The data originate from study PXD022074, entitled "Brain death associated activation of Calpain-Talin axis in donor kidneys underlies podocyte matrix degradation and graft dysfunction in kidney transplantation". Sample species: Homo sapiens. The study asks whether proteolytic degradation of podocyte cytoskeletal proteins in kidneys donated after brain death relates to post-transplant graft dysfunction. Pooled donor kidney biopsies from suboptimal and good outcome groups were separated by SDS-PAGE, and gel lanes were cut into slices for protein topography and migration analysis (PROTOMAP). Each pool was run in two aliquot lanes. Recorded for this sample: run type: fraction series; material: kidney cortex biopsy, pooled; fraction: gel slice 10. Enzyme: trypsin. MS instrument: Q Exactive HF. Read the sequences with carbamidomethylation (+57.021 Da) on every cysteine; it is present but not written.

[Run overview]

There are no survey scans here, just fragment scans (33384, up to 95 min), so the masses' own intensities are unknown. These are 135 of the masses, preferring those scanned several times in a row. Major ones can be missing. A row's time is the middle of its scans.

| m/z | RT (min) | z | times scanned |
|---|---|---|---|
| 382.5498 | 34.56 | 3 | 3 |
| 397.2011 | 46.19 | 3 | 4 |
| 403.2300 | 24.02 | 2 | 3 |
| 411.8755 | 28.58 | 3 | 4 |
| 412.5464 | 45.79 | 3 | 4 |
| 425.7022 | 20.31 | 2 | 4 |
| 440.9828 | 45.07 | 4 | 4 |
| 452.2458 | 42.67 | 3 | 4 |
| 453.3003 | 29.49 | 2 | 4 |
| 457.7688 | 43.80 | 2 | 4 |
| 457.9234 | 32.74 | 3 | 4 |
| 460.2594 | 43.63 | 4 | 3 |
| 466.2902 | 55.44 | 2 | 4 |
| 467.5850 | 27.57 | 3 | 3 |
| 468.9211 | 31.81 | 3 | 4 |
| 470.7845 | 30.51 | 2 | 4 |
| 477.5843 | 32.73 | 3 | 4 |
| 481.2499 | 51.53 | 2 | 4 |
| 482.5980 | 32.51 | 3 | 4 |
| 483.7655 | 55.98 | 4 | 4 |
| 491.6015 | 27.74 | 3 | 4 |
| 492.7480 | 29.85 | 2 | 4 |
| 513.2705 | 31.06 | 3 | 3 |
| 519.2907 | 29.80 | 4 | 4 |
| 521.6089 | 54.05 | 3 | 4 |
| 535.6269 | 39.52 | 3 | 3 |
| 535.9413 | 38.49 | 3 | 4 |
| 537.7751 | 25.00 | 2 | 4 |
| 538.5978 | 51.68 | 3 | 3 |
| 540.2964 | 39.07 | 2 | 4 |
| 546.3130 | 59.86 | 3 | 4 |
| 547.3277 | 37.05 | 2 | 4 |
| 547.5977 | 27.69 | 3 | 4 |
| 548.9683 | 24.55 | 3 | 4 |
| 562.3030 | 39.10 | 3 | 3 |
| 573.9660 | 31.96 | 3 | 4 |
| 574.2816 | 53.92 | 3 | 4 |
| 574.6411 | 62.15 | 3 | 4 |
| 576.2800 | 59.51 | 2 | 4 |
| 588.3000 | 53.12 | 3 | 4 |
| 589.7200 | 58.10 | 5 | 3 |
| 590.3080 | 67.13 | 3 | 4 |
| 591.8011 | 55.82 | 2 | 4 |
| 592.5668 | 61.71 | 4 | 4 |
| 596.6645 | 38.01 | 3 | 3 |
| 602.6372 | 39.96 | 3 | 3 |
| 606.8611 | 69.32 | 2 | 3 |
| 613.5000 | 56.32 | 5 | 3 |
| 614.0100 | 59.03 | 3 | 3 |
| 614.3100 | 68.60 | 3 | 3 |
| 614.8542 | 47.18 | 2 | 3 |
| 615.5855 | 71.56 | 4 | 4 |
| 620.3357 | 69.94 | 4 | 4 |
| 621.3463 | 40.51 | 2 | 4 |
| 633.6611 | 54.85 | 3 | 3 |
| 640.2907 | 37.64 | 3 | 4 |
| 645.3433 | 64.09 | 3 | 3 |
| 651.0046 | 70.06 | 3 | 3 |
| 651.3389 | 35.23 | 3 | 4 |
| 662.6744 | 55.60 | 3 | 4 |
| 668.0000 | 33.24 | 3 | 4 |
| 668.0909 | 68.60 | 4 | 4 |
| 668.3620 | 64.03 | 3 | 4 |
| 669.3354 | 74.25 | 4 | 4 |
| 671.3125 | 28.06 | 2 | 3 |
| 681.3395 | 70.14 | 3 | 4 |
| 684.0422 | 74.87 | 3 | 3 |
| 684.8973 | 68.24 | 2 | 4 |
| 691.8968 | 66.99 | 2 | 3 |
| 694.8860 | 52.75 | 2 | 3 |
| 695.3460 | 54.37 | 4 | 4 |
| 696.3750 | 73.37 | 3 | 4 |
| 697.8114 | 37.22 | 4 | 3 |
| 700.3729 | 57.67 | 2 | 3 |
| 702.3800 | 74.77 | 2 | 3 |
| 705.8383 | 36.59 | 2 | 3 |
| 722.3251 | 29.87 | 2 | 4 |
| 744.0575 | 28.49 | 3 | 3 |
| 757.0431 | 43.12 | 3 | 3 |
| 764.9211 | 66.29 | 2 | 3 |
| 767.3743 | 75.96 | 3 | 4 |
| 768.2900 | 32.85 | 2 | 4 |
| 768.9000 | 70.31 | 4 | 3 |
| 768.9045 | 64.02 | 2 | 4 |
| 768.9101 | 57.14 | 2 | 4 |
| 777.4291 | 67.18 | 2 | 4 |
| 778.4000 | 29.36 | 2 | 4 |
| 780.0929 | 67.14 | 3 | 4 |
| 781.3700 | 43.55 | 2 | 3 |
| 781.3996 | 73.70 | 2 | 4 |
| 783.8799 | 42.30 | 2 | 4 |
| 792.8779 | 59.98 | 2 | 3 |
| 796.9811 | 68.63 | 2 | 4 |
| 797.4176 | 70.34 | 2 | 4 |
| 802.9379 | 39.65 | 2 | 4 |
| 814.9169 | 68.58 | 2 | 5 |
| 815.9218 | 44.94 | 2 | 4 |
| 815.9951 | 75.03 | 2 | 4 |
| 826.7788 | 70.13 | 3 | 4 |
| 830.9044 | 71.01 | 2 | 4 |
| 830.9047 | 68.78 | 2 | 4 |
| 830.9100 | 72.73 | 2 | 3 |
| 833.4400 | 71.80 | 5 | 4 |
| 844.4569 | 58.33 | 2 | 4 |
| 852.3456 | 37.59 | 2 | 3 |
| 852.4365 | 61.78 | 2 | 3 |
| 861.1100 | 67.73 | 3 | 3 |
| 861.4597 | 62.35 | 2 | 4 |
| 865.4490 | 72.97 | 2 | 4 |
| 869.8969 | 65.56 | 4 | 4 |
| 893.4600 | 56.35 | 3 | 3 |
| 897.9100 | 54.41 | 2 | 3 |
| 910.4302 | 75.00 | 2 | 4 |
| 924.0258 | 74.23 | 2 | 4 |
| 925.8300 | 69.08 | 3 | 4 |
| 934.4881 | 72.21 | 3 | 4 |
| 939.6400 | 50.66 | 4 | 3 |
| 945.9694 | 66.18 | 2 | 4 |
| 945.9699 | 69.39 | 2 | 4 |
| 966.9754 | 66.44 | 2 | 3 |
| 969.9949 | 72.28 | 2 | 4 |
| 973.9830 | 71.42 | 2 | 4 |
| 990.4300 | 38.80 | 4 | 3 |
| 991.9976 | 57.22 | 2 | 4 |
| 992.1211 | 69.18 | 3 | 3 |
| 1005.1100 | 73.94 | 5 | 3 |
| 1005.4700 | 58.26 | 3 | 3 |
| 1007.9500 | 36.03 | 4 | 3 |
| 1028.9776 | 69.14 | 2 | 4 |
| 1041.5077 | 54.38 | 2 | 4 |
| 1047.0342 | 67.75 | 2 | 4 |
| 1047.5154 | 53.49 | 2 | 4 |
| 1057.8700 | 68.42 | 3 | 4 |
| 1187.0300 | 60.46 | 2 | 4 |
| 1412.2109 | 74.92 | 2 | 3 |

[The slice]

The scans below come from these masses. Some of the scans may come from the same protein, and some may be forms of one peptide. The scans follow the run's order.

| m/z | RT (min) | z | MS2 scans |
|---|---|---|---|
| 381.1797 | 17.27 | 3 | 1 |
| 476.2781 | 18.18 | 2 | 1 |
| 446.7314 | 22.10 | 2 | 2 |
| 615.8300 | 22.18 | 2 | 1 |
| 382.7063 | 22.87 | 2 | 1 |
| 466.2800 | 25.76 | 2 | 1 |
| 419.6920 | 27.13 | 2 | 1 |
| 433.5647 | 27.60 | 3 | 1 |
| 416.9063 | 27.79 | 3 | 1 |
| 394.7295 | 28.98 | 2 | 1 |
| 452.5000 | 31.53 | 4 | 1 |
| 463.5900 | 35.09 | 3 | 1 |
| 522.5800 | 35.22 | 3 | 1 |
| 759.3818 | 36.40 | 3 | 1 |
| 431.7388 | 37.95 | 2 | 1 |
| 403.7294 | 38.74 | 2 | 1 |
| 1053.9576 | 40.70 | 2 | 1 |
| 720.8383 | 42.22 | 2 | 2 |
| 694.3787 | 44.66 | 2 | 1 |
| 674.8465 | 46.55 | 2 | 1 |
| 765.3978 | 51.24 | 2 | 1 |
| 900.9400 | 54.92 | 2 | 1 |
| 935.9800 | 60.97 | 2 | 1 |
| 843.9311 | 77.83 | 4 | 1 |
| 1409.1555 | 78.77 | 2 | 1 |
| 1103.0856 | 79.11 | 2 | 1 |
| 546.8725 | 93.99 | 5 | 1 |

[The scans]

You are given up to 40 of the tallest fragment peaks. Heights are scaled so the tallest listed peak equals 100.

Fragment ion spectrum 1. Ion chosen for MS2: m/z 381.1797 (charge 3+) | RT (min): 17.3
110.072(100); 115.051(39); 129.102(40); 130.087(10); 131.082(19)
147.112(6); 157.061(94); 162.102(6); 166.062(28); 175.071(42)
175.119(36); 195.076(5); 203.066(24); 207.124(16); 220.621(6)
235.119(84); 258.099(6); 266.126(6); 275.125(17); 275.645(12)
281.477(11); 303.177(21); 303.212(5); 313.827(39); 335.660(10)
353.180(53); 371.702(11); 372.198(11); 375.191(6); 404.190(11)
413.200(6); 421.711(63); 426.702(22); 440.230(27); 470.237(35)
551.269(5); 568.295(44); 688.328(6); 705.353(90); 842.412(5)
Proposed sequence: SDPHHQHQR
Confidence: near certain
Source protein: Adenosylhomocysteinase 3 (AHCYL2, Q96HN2)
Matched peaks:
  110.072 H immonium
  705.353 y5
  235.119 int PH
  421.711 y6²⁺
  353.180 y5²⁺
  568.295 y4
  175.071 a2
  313.827 y7³⁺
  175.119 y1
  470.237 y7²⁺
  203.066 b2
  303.177 y2
  275.125 int HH
  207.124 int PH-CO
  281.477 y6³⁺
  266.126 int HQ
  688.328 y5-NH3
  413.200 y6-NH3²⁺
  220.621 y3²⁺
  551.269 y4-NH3
  842.412 y6

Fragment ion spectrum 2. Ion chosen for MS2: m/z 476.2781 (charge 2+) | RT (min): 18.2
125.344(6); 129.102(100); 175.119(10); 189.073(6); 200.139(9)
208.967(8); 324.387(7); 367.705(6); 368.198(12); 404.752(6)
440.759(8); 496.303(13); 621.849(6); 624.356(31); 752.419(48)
Proposed sequence: AKQQAHLR
Confidence: near certain
Source protein: Cdc42-interacting protein 4 (TRIP10, Q15642)
Matched peaks:
  752.419 y6
  624.356 y5
  496.303 y4
  368.198 y6-NH3²⁺
  175.119 y1
  200.139 b2
  440.759 y7²⁺

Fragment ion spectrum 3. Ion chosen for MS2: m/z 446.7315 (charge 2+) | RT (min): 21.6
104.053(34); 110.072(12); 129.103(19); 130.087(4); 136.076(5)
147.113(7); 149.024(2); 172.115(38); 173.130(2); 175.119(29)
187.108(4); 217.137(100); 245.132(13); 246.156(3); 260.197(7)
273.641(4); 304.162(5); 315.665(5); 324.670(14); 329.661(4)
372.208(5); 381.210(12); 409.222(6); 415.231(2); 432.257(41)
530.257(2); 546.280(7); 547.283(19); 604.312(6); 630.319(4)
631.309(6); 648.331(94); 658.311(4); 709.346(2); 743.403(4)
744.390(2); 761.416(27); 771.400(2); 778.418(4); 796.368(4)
Proposed sequence: MLTDKER
Confidence: near certain
Source protein: Lamin-B1 (LMNB1, P20700)
Matched peaks:
  217.137 a2
  648.331 y5
  432.257 y3
  104.053 M immonium
  175.119 y1
  761.416 y6
  547.283 y4
  324.670 y5²⁺
  245.132 b2
  381.210 y6²⁺
  631.309 y5-NH3
  304.162 y2
  372.208 y6-H2O²⁺
  315.665 y5-H2O²⁺
  743.403 y6-H2O
  630.319 y5-H2O
  744.390 y6-NH3
  530.257 y4-NH3
  415.231 y3-NH3
Probable second peptide in the scan: KGNNESYHYAR, 3+, precursor 446.88. Ions: y2 246.156, y3 409.222, y4 546.280, y5 709.346, y6 796.368

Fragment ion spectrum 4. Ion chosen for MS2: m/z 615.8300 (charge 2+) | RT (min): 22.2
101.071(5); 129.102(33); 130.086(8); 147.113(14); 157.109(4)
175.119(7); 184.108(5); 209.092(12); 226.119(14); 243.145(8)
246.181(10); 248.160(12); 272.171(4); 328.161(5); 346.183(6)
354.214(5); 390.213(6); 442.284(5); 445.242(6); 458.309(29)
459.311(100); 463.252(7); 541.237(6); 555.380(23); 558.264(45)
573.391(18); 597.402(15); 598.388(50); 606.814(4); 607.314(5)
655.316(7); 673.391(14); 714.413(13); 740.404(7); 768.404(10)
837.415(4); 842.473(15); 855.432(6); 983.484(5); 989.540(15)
Proposed sequence: RQGTDPISQTK
Confidence: very likely
Source protein: Kinesin light chain 4 (KLC4, Q9NSK0)
Matched peaks:
  558.264 b5
  129.102 y1-H2O
  147.113 y1
  673.391 y6
  248.160 y2
  768.404 b7
  130.086 y1-NH3
  463.252 y4
  655.316 b6
  740.404 a7
  541.237 b5-NH3
  855.432 b8
  445.242 y4-H2O
  983.484 b9
  607.314 parent-NH3²⁺
  328.161 b6²⁺
  101.071 Q immonium
  606.814 parent-H2O²⁺
  837.415 b8-H2O

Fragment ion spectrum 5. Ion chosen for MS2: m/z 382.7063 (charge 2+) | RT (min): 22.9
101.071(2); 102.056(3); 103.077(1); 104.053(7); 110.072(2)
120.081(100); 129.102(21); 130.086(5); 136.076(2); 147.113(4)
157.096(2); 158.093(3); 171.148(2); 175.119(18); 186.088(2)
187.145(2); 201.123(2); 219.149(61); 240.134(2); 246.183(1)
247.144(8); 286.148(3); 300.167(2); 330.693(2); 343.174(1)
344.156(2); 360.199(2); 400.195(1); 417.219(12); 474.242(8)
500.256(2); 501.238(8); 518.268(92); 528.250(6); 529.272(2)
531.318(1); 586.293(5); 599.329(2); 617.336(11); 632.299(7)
Proposed sequence: FVTGGQR
Confidence: near certain
Source protein: WD repeat-containing protein 26 (WDR26, Q9H7D7)
Matched peaks:
  120.081 F immonium
  518.268 y5
  219.149 a2
  175.119 y1
  417.219 y4
  617.336 y6
  501.238 y5-NH3
  247.144 b2
  286.148 y2-NH3
  158.093 y1-NH3
  201.123 int VT
  599.329 y6-H2O
  300.167 y6-H2O²⁺
  360.199 y3
  101.071 Q immonium
  186.088 int GQ
  500.256 y5-H2O
  344.156 int TGGQ
  343.174 y3-NH3
  400.195 y4-NH3

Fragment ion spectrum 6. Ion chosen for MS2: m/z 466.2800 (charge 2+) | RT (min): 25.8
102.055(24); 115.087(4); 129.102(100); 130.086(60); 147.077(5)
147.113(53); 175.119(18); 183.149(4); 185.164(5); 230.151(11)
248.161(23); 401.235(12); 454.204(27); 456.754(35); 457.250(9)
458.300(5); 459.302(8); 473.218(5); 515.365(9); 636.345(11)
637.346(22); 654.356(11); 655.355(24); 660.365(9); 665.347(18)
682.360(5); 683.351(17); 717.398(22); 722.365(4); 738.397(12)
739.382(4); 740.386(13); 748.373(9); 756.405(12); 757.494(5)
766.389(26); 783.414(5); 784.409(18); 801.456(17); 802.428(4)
Proposed sequence: SSELLVRK
Confidence: toss-up
Source protein: Kinesin light chain 4 (KLC4, Q9NSK0), if the peptide is right
Matched peaks:
  129.102 y1-H2O
  130.086 y1-NH3
  147.113 y1
  102.055 E immonium
  515.365 y4
  757.494 y6
  147.077 a2

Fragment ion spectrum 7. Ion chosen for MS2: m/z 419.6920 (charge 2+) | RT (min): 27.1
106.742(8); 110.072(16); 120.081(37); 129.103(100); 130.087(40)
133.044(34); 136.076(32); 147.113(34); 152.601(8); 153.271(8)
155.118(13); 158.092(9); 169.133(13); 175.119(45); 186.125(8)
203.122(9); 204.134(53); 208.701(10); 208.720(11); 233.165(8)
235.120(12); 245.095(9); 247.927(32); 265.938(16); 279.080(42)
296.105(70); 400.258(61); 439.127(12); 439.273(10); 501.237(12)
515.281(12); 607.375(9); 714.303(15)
Proposed sequence: CYDPVGK
Confidence: likely
Source protein: Tether containing UBX domain for GLUT4 (ASPSCR1, Q9BZE9), if the peptide is right
Matched peaks:
  129.103 y1-H2O
  296.105 a2
  400.258 y4
  204.134 y2
  130.087 y1-NH3
  133.044 a1
  147.113 y1
  136.076 Y immonium
  515.281 y5
  439.127 b3
  186.125 y2-H2O

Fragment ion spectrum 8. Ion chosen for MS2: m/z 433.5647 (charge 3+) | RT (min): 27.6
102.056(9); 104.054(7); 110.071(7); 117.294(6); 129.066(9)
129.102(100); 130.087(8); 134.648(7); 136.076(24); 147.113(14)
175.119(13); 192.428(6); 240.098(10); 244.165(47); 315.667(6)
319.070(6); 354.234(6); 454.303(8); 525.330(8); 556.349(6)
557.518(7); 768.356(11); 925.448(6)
Proposed sequence: QQMEEKAPLPK
Confidence: very likely
Source protein: Actin-histidine N-methyltransferase (SETD3, Q86TU7)
Matched peaks:
  129.102 y1-H2O
  244.165 y2
  147.113 y1
  240.098 b2-NH3
  102.056 E immonium
  454.303 y4
  130.087 y1-NH3
  525.330 y5
  104.054 M immonium

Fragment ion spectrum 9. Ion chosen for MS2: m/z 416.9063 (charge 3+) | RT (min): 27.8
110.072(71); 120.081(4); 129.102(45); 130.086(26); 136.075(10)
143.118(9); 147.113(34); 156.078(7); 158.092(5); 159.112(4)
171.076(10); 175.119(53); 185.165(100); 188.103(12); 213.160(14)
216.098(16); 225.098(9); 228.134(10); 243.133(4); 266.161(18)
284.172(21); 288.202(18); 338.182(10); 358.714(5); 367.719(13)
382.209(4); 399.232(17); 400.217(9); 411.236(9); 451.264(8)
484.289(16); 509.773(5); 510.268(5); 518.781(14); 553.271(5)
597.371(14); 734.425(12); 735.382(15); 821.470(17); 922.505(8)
Proposed sequence: VINTSHLSIHK
Confidence: near certain
Source protein: Calpain-5 (CAPN5, O15484)
Matched peaks:
  185.165 a2
  110.072 H immonium
  129.102 y1-H2O
  147.113 y1
  130.086 y1-NH3
  284.172 y2
  266.161 y2-H2O
  821.470 y7
  216.098 int NT
  484.289 y4
  518.781 y9²⁺
  213.160 b2
  597.371 y5
  367.719 y6²⁺
  734.425 y6
  188.103 int NT-CO
  338.182 int SHL
  228.134 int IN
  225.098 int SH
  411.236 y7²⁺
  922.505 y8
  451.264 int HLSI
  509.773 y9-H2O²⁺
  358.714 y6-H2O²⁺
  510.268 y9-NH3²⁺

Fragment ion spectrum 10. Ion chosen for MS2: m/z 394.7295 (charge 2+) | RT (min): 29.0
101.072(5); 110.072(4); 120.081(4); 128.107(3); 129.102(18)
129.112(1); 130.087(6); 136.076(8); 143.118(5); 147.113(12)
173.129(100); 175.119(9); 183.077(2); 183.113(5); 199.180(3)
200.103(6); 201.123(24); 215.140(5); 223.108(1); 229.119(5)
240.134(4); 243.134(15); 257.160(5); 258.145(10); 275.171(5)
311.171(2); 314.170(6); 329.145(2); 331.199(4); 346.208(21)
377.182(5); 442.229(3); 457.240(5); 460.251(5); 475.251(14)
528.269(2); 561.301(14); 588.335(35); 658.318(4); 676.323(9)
Proposed sequence: SLLEAQK
Confidence: near certain
Source protein: TBC1 domain family member 23 (TBC1D23, Q9NUY8) (or a close relative)
Matched peaks:
  173.129 a2
  588.335 y5
  201.123 b2
  346.208 y3
  129.102 y1-H2O
  243.134 int LE
  475.251 y4
  147.113 y1
  258.145 y2-NH3
  200.103 int AQ
  314.170 int LEA
  130.087 y1-NH3
  183.113 b2-H2O
  257.160 y2-H2O
  457.240 y4-H2O
  275.171 y2
  215.140 int LE-CO
  101.072 Q immonium
  442.229 int LEAQ
  329.145 int EAQ

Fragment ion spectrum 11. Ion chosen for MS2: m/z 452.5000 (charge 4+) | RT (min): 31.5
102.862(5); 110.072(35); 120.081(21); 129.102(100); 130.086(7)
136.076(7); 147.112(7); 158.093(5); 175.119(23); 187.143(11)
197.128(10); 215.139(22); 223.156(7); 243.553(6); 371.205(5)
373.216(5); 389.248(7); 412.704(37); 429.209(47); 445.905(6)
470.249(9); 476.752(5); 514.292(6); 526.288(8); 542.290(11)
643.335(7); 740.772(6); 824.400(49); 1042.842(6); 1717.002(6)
Proposed sequence: [+42.0106]-RTEITIVKPQESAHR
Confidence: very likely
Source protein: Septin-9 (SEPTIN9, Q9UHD8)
Matched peaks:
  824.400 y7
  429.209 b3
  412.704 y7²⁺
  110.072 H immonium
  175.119 y1
  215.139 int IT
  187.143 int IT-CO
  542.290 b4
  197.128 int IT-H2O
  470.249 y4
  526.288 y9²⁺
  643.335 b5
  158.093 y1-NH3
  476.752 y8²⁺

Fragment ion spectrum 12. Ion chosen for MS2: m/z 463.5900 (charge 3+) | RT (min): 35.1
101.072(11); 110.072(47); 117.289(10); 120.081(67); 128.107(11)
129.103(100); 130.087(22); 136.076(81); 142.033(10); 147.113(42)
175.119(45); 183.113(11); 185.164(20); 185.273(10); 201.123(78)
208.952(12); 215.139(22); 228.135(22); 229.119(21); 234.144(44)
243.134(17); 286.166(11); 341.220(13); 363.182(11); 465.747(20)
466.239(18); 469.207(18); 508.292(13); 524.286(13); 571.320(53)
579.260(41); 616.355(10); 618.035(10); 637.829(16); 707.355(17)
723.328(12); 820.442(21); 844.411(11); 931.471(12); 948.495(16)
Proposed sequence: VELVQLKSEESK
Confidence: very likely
Source protein: cGMP-dependent protein kinase 1 (PRKG1, Q13976)
Matched peaks:
  129.103 y1-H2O
  201.123 a2
  234.144 y2
  147.113 y1
  579.260 y5
  130.087 y1-NH3
  229.119 b2
  820.442 y7
  465.747 y8-H2O²⁺
  466.239 y8-NH3²⁺
  707.355 y6
  948.495 y8
  341.220 int LVQ
  524.286 y9²⁺
  931.471 y8-NH3
  101.072 Q immonium
  363.182 y3

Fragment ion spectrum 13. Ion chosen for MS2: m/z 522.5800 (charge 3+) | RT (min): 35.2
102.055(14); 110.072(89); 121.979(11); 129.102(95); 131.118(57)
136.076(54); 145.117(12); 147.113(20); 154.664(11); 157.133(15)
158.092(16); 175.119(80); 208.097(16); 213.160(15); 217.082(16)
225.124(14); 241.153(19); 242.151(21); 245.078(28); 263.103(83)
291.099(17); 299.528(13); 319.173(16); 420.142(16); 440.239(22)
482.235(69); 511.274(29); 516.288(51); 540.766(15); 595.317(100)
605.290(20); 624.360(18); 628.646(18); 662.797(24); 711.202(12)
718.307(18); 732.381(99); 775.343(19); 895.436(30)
Proposed sequence: LQDEANYHLYGSR
Confidence: very likely
Source protein: Receptor-interacting serine/threonine-protein kinase 1 (RIPK1, Q13546)
Matched peaks:
  595.317 y5
  732.381 y6
  110.072 H immonium
  175.119 y1
  482.235 y4
  136.076 Y immonium
  895.436 y7
  245.078 int DE
  662.797 y11²⁺
  242.151 b2
  605.290 y10²⁺
  718.307 y12-NH3²⁺
  319.173 y3
  158.092 y1-NH3
  217.082 int DE-CO
  540.766 y9²⁺
  102.055 E immonium
  225.124 b2-NH3

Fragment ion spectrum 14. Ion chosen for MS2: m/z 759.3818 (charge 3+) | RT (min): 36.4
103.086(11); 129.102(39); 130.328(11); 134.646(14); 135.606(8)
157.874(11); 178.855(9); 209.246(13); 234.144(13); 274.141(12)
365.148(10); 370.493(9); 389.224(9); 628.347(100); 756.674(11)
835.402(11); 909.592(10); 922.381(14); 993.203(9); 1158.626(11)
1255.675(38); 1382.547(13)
Proposed sequence: SDSDKSSSQVPPILQETDKSK
Confidence: very likely
Source protein: Protein LYRIC (MTDH, Q86UE4)
Matched peaks:
  628.347 y11²⁺
  129.102 y1-H2O
  1255.675 y11
  922.381 b9
  234.144 y2
  1158.626 y10
  835.402 y7

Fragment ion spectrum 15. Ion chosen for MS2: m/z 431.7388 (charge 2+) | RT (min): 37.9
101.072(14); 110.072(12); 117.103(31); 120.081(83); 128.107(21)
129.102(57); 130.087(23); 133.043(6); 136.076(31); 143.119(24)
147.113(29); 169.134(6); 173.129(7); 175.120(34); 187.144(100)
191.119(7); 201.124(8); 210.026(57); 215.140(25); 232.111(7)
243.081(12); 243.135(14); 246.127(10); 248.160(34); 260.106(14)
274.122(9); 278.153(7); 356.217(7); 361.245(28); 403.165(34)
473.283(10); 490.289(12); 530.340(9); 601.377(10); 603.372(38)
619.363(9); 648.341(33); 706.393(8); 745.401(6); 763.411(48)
Proposed sequence: VCLELTK
Confidence: near certain
Source protein: Cdc42-interacting protein 4 (TRIP10, Q15642)
Matched peaks:
  129.102 y1-H2O
  603.372 y5
  248.160 y2
  403.165 int CLE
  147.113 y1
  361.245 y3
  130.087 y1-NH3
  260.106 b2
  490.289 y4
  356.217 int LEL
  232.111 a2
  133.043 C(cam) immonium

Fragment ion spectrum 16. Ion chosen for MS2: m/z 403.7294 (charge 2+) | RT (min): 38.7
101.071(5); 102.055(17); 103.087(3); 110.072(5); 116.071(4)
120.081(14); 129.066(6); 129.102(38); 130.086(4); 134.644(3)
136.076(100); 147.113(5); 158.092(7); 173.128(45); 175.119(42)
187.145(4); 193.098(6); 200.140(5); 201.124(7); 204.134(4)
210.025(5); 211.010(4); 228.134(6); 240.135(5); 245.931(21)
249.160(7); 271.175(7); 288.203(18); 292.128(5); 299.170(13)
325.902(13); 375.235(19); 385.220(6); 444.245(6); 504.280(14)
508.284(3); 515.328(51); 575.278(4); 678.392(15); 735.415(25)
Proposed sequence: AGYLNLR
Confidence: near certain
Source protein: DCC-interacting protein 13-beta (APPL2, Q8NEU8)
Matched peaks:
  136.076 Y immonium
  515.328 y4
  175.119 y1
  735.415 y6
  288.203 y2
  678.392 y5
  504.280 int YLNL
  271.175 y2-NH3
  158.092 y1-NH3
  129.066 b2
  228.134 int LN
  385.220 y3-NH3
  292.128 b3
  101.071 a2
  200.140 int LN-CO

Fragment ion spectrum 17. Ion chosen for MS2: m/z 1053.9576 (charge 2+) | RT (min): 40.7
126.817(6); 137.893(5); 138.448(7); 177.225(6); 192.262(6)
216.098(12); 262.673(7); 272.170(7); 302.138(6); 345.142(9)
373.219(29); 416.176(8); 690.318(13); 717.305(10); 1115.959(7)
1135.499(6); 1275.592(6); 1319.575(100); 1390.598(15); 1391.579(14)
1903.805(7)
Proposed sequence: no reliable match

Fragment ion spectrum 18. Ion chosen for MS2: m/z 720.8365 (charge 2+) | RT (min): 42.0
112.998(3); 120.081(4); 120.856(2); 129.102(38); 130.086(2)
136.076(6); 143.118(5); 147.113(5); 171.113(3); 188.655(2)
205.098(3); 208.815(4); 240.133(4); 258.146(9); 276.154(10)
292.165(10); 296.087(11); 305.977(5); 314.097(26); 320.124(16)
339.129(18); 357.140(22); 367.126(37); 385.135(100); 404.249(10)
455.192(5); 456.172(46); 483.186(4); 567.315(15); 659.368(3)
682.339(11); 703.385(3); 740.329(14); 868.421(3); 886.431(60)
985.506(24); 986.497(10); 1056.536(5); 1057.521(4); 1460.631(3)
Proposed sequence: [-17.0265]-QDSAAVGFDYKEK
Confidence: near certain
Source protein: Src substrate cortactin (CTTN, Q14247)
Matched peaks:
  385.135 b4
  886.431 y7
  456.172 b5
  129.102 y1-H2O
  367.126 b4-H2O
  314.097 b3
  985.506 y8
  357.140 a4
  320.124 int GFD
  567.315 y4
  296.087 b3-H2O
  682.339 y5
  404.249 y3
  292.165 int YK
  276.154 y2
  258.146 y2-H2O
  136.076 Y immonium
  147.113 y1
  1056.536 y9
  143.118 int AV-CO
  120.081 F immonium
  483.186 int GFDY
  205.098 int GF
  171.113 int AV
  868.421 y7-H2O
  130.086 y1-NH3

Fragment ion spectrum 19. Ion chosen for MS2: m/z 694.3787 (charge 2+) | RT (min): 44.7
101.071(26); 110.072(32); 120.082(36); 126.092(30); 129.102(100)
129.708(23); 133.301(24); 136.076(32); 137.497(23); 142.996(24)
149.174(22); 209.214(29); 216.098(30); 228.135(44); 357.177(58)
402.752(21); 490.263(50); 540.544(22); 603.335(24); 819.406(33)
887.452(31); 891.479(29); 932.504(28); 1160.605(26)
Proposed sequence: VQEVLSEITNQK
Confidence: near certain
Source protein: Thioredoxin reductase 3 (TXNRD3, Q86VQ6)
Matched peaks:
  129.102 y1-H2O
  357.177 b3
  490.263 y4
  228.135 b2
  819.406 y7
  932.504 y8
  101.071 Q immonium
  1160.605 y10
  603.335 y5

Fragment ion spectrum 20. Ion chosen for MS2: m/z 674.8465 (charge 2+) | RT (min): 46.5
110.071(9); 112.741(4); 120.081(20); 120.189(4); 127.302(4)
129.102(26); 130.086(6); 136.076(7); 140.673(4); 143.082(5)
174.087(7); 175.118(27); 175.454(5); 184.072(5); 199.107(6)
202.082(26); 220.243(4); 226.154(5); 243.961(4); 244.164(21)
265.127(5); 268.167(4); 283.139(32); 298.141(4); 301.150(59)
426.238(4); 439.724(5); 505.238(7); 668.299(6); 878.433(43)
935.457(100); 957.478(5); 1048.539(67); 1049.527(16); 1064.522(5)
Proposed sequence: NSVLGPLYSQDR
Confidence: near certain
Source protein: Actin-histidine N-methyltransferase (SETD3, Q86TU7)
Matched peaks:
  935.457 y8
  1048.539 y9
  301.150 b3
  878.433 y7
  283.139 b3-H2O
  175.118 y1
  202.082 b2
  136.076 Y immonium
  174.087 a2
  505.238 y4
  668.299 y5
  439.724 y7²⁺
  184.072 b2-H2O
  268.167 int LGP

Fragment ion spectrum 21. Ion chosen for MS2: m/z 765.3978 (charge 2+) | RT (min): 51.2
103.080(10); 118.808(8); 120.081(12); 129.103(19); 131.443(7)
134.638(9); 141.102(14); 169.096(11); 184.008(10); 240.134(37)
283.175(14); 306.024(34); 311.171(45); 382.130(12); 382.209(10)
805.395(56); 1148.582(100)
Proposed sequence: APAAAPFVPFSGGGQR
Confidence: very likely
Source protein: Tether containing UBX domain for GLUT4 (ASPSCR1, Q9BZE9)
Matched peaks:
  1148.582 y11
  805.395 y8
  311.171 b4
  240.134 b3
  283.175 a4
  141.102 a2
  120.081 F immonium
  169.096 b2
  382.209 b5

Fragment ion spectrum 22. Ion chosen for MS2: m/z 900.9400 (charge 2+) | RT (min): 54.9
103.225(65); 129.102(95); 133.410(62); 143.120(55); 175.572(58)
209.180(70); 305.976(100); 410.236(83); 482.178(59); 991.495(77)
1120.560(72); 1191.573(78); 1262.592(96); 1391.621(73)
Proposed sequence: [-17.0265]-QGKLEAAETLEECALR
Confidence: very likely
Source protein: Kinesin light chain 4 (KLC4, Q9NSK0)
Matched peaks:
  1262.592 y11
  410.236 b4
  1191.573 y10
  991.495 y8
  1391.621 y12

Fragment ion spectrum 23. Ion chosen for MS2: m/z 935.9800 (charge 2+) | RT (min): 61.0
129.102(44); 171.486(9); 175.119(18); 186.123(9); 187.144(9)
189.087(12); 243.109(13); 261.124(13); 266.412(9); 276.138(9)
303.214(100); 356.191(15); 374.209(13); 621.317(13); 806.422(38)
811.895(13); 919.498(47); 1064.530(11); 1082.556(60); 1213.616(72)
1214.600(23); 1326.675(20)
Proposed sequence: unidentified

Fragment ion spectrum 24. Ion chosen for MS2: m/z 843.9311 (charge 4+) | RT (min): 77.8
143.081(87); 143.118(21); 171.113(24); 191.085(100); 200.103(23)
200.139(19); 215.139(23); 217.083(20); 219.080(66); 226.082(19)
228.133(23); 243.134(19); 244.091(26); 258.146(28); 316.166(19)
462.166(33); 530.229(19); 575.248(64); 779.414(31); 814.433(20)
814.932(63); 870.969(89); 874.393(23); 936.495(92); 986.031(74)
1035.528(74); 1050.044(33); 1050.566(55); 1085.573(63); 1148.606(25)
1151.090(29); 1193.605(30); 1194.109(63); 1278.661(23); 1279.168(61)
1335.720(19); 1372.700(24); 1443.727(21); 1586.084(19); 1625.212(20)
Proposed sequence: SMENIELGLSEAQVMLALASHLSTVESEKQK
Confidence: near certain
Source protein: Kinesin light chain 4 (KLC4, Q9NSK0)
Matched peaks:
  191.085 a2
  936.495 y17²⁺
  870.969 y16²⁺
  1035.528 y9
  986.031 y18²⁺
  219.080 b2
  575.248 b5
  1085.573 y20²⁺
  1194.109 y22²⁺ M+1
  1279.168 y24²⁺ M+1
  462.166 b4
  1050.044 y19²⁺
  1193.605 y22²⁺
  258.146 y2-NH3
  244.091 int EN
  1148.606 y10
  171.113 int LG
  1372.700 y12
  228.133 int NI
  1278.661 y24²⁺
  215.139 int IE-CO
  874.393 b8
  200.103 int AQ
  143.118 int LG-CO
  1443.727 y13
  814.433 y15²⁺
  217.083 int SE
  200.139 int NI-CO
  226.082 int EN-H2O
  316.166 int MLA
  243.134 int IE

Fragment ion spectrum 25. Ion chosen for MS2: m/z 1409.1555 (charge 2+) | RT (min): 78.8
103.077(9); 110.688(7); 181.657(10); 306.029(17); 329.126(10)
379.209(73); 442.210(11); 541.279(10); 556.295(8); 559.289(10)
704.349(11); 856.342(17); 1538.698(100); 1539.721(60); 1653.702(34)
Proposed sequence: AMGSIVYVTEIDPICALQACMDGFR
Confidence: toss-up
Source protein: Adenosylhomocysteinase 3 (AHCYL2, Q96HN2), if the peptide is right
Matched peaks:
  1538.698 y13
  379.209 y3
  1653.702 y14
  856.342 y7
  442.210 b5-H2O
  704.349 b7-H2O
  541.279 b6-H2O
  329.126 b4-H2O
  559.289 b6

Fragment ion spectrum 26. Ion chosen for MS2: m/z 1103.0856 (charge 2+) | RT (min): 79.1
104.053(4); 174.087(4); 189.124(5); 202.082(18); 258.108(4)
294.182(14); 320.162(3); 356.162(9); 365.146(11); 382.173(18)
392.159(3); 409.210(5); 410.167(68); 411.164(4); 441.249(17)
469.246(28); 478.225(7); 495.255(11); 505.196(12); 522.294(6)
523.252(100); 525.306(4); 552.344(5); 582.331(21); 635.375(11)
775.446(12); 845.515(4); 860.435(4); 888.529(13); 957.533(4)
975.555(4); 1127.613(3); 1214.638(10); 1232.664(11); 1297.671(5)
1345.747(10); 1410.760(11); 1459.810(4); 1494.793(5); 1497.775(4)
Proposed sequence: [-17.0265]-QPSNLPGTVAVHILSSTSLMAV
Confidence: very likely
Source protein: Calpain-5 (CAPN5, O15484)
Matched peaks:
  523.252 b5
  410.167 b4
  202.082 int SN
  382.173 a4
  495.255 a5
  1410.760 b14
  1297.671 b13
  189.124 y2
  104.053 M immonium
  174.087 int SN-CO
  320.162 y3
  392.159 b4-H2O

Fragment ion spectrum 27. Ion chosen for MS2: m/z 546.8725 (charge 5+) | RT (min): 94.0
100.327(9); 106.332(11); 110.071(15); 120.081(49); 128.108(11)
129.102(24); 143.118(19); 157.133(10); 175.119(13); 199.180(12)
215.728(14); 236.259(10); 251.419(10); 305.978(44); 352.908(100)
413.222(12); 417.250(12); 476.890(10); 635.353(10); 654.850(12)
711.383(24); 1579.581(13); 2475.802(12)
Proposed sequence: unidentified

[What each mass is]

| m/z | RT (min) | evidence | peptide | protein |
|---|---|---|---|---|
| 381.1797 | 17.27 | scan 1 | SDPHHQHQR | AHCYL2 |
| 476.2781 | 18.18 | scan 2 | AKQQAHLR | TRIP10 |
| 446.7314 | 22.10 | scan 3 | MLTDKER | LMNB1 |
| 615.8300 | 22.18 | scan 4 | RQGTDPISQTK | KLC4 |
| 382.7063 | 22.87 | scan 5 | FVTGGQR | WDR26 |
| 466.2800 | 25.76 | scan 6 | SSELLVRK (uncertain) | KLC4, if the peptide is right |
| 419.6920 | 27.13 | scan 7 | CYDPVGK (uncertain) | ASPSCR1, if the peptide is right |
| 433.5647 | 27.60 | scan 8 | QQMEEKAPLPK | SETD3 |
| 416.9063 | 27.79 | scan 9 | VINTSHLSIHK | CAPN5 |
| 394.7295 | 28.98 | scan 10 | SLLEAQK | TBC1D23 (or a close relative) |
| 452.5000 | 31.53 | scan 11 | [+42.0106]-RTEITIVKPQESAHR | SEPTIN9 |
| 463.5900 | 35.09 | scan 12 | VELVQLKSEESK | PRKG1 |
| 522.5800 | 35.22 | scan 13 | LQDEANYHLYGSR | RIPK1 |
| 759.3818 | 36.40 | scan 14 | SDSDKSSSQVPPILQETDKSK | MTDH |
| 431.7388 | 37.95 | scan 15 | VCLELTK | TRIP10 |
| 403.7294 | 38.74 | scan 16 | AGYLNLR | APPL2 |
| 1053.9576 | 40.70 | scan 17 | unlabelled | - |
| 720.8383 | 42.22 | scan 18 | [-17.0265]-QDSAAVGFDYKEK | CTTN |
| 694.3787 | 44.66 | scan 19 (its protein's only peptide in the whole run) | VQEVLSEITNQK | TXNRD3 (rests on one peptide) |
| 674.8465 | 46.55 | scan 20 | NSVLGPLYSQDR | SETD3 |
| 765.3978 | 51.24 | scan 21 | APAAAPFVPFSGGGQR | ASPSCR1 |
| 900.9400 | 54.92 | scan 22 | [-17.0265]-QGKLEAAETLEECALR | KLC4 |
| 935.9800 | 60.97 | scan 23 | unlabelled | - |
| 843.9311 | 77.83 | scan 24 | SMENIELGLSEAQVMLALASHLSTVESEKQK | KLC4 |
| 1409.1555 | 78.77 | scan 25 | AMGSIVYVTEIDPICALQACMDGFR (uncertain) | AHCYL2, if the peptide is right |
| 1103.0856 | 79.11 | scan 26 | [-17.0265]-QPSNLPGTVAVHILSSTSLMAV | CAPN5 |
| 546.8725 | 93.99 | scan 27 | unlabelled | - |

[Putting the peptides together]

- Scans 2 and 15: 2 peptides of Cdc42-interacting protein 4 (TRIP10, Q15642). These scans cover residues 98-104 and 172-179 of its 601 residues.
- Scans 4, 22 and 24: 3 peptides of Kinesin light chain 4 (KLC4, Q9NSK0). These scans cover residues 74-104, 477-492 and 495-505 of its 619 residues. Scan 6 may belong here too.
- Scans 8 and 20: 2 peptides of Actin-histidine N-methyltransferase (SETD3, Q86TU7). These scans cover residues 136-147 and 491-501 of its 594 residues.
- Scans 9 and 26: 2 peptides of Calpain-5 (CAPN5, O15484). These scans cover residues 342-352 and 619-640 of its 640 residues.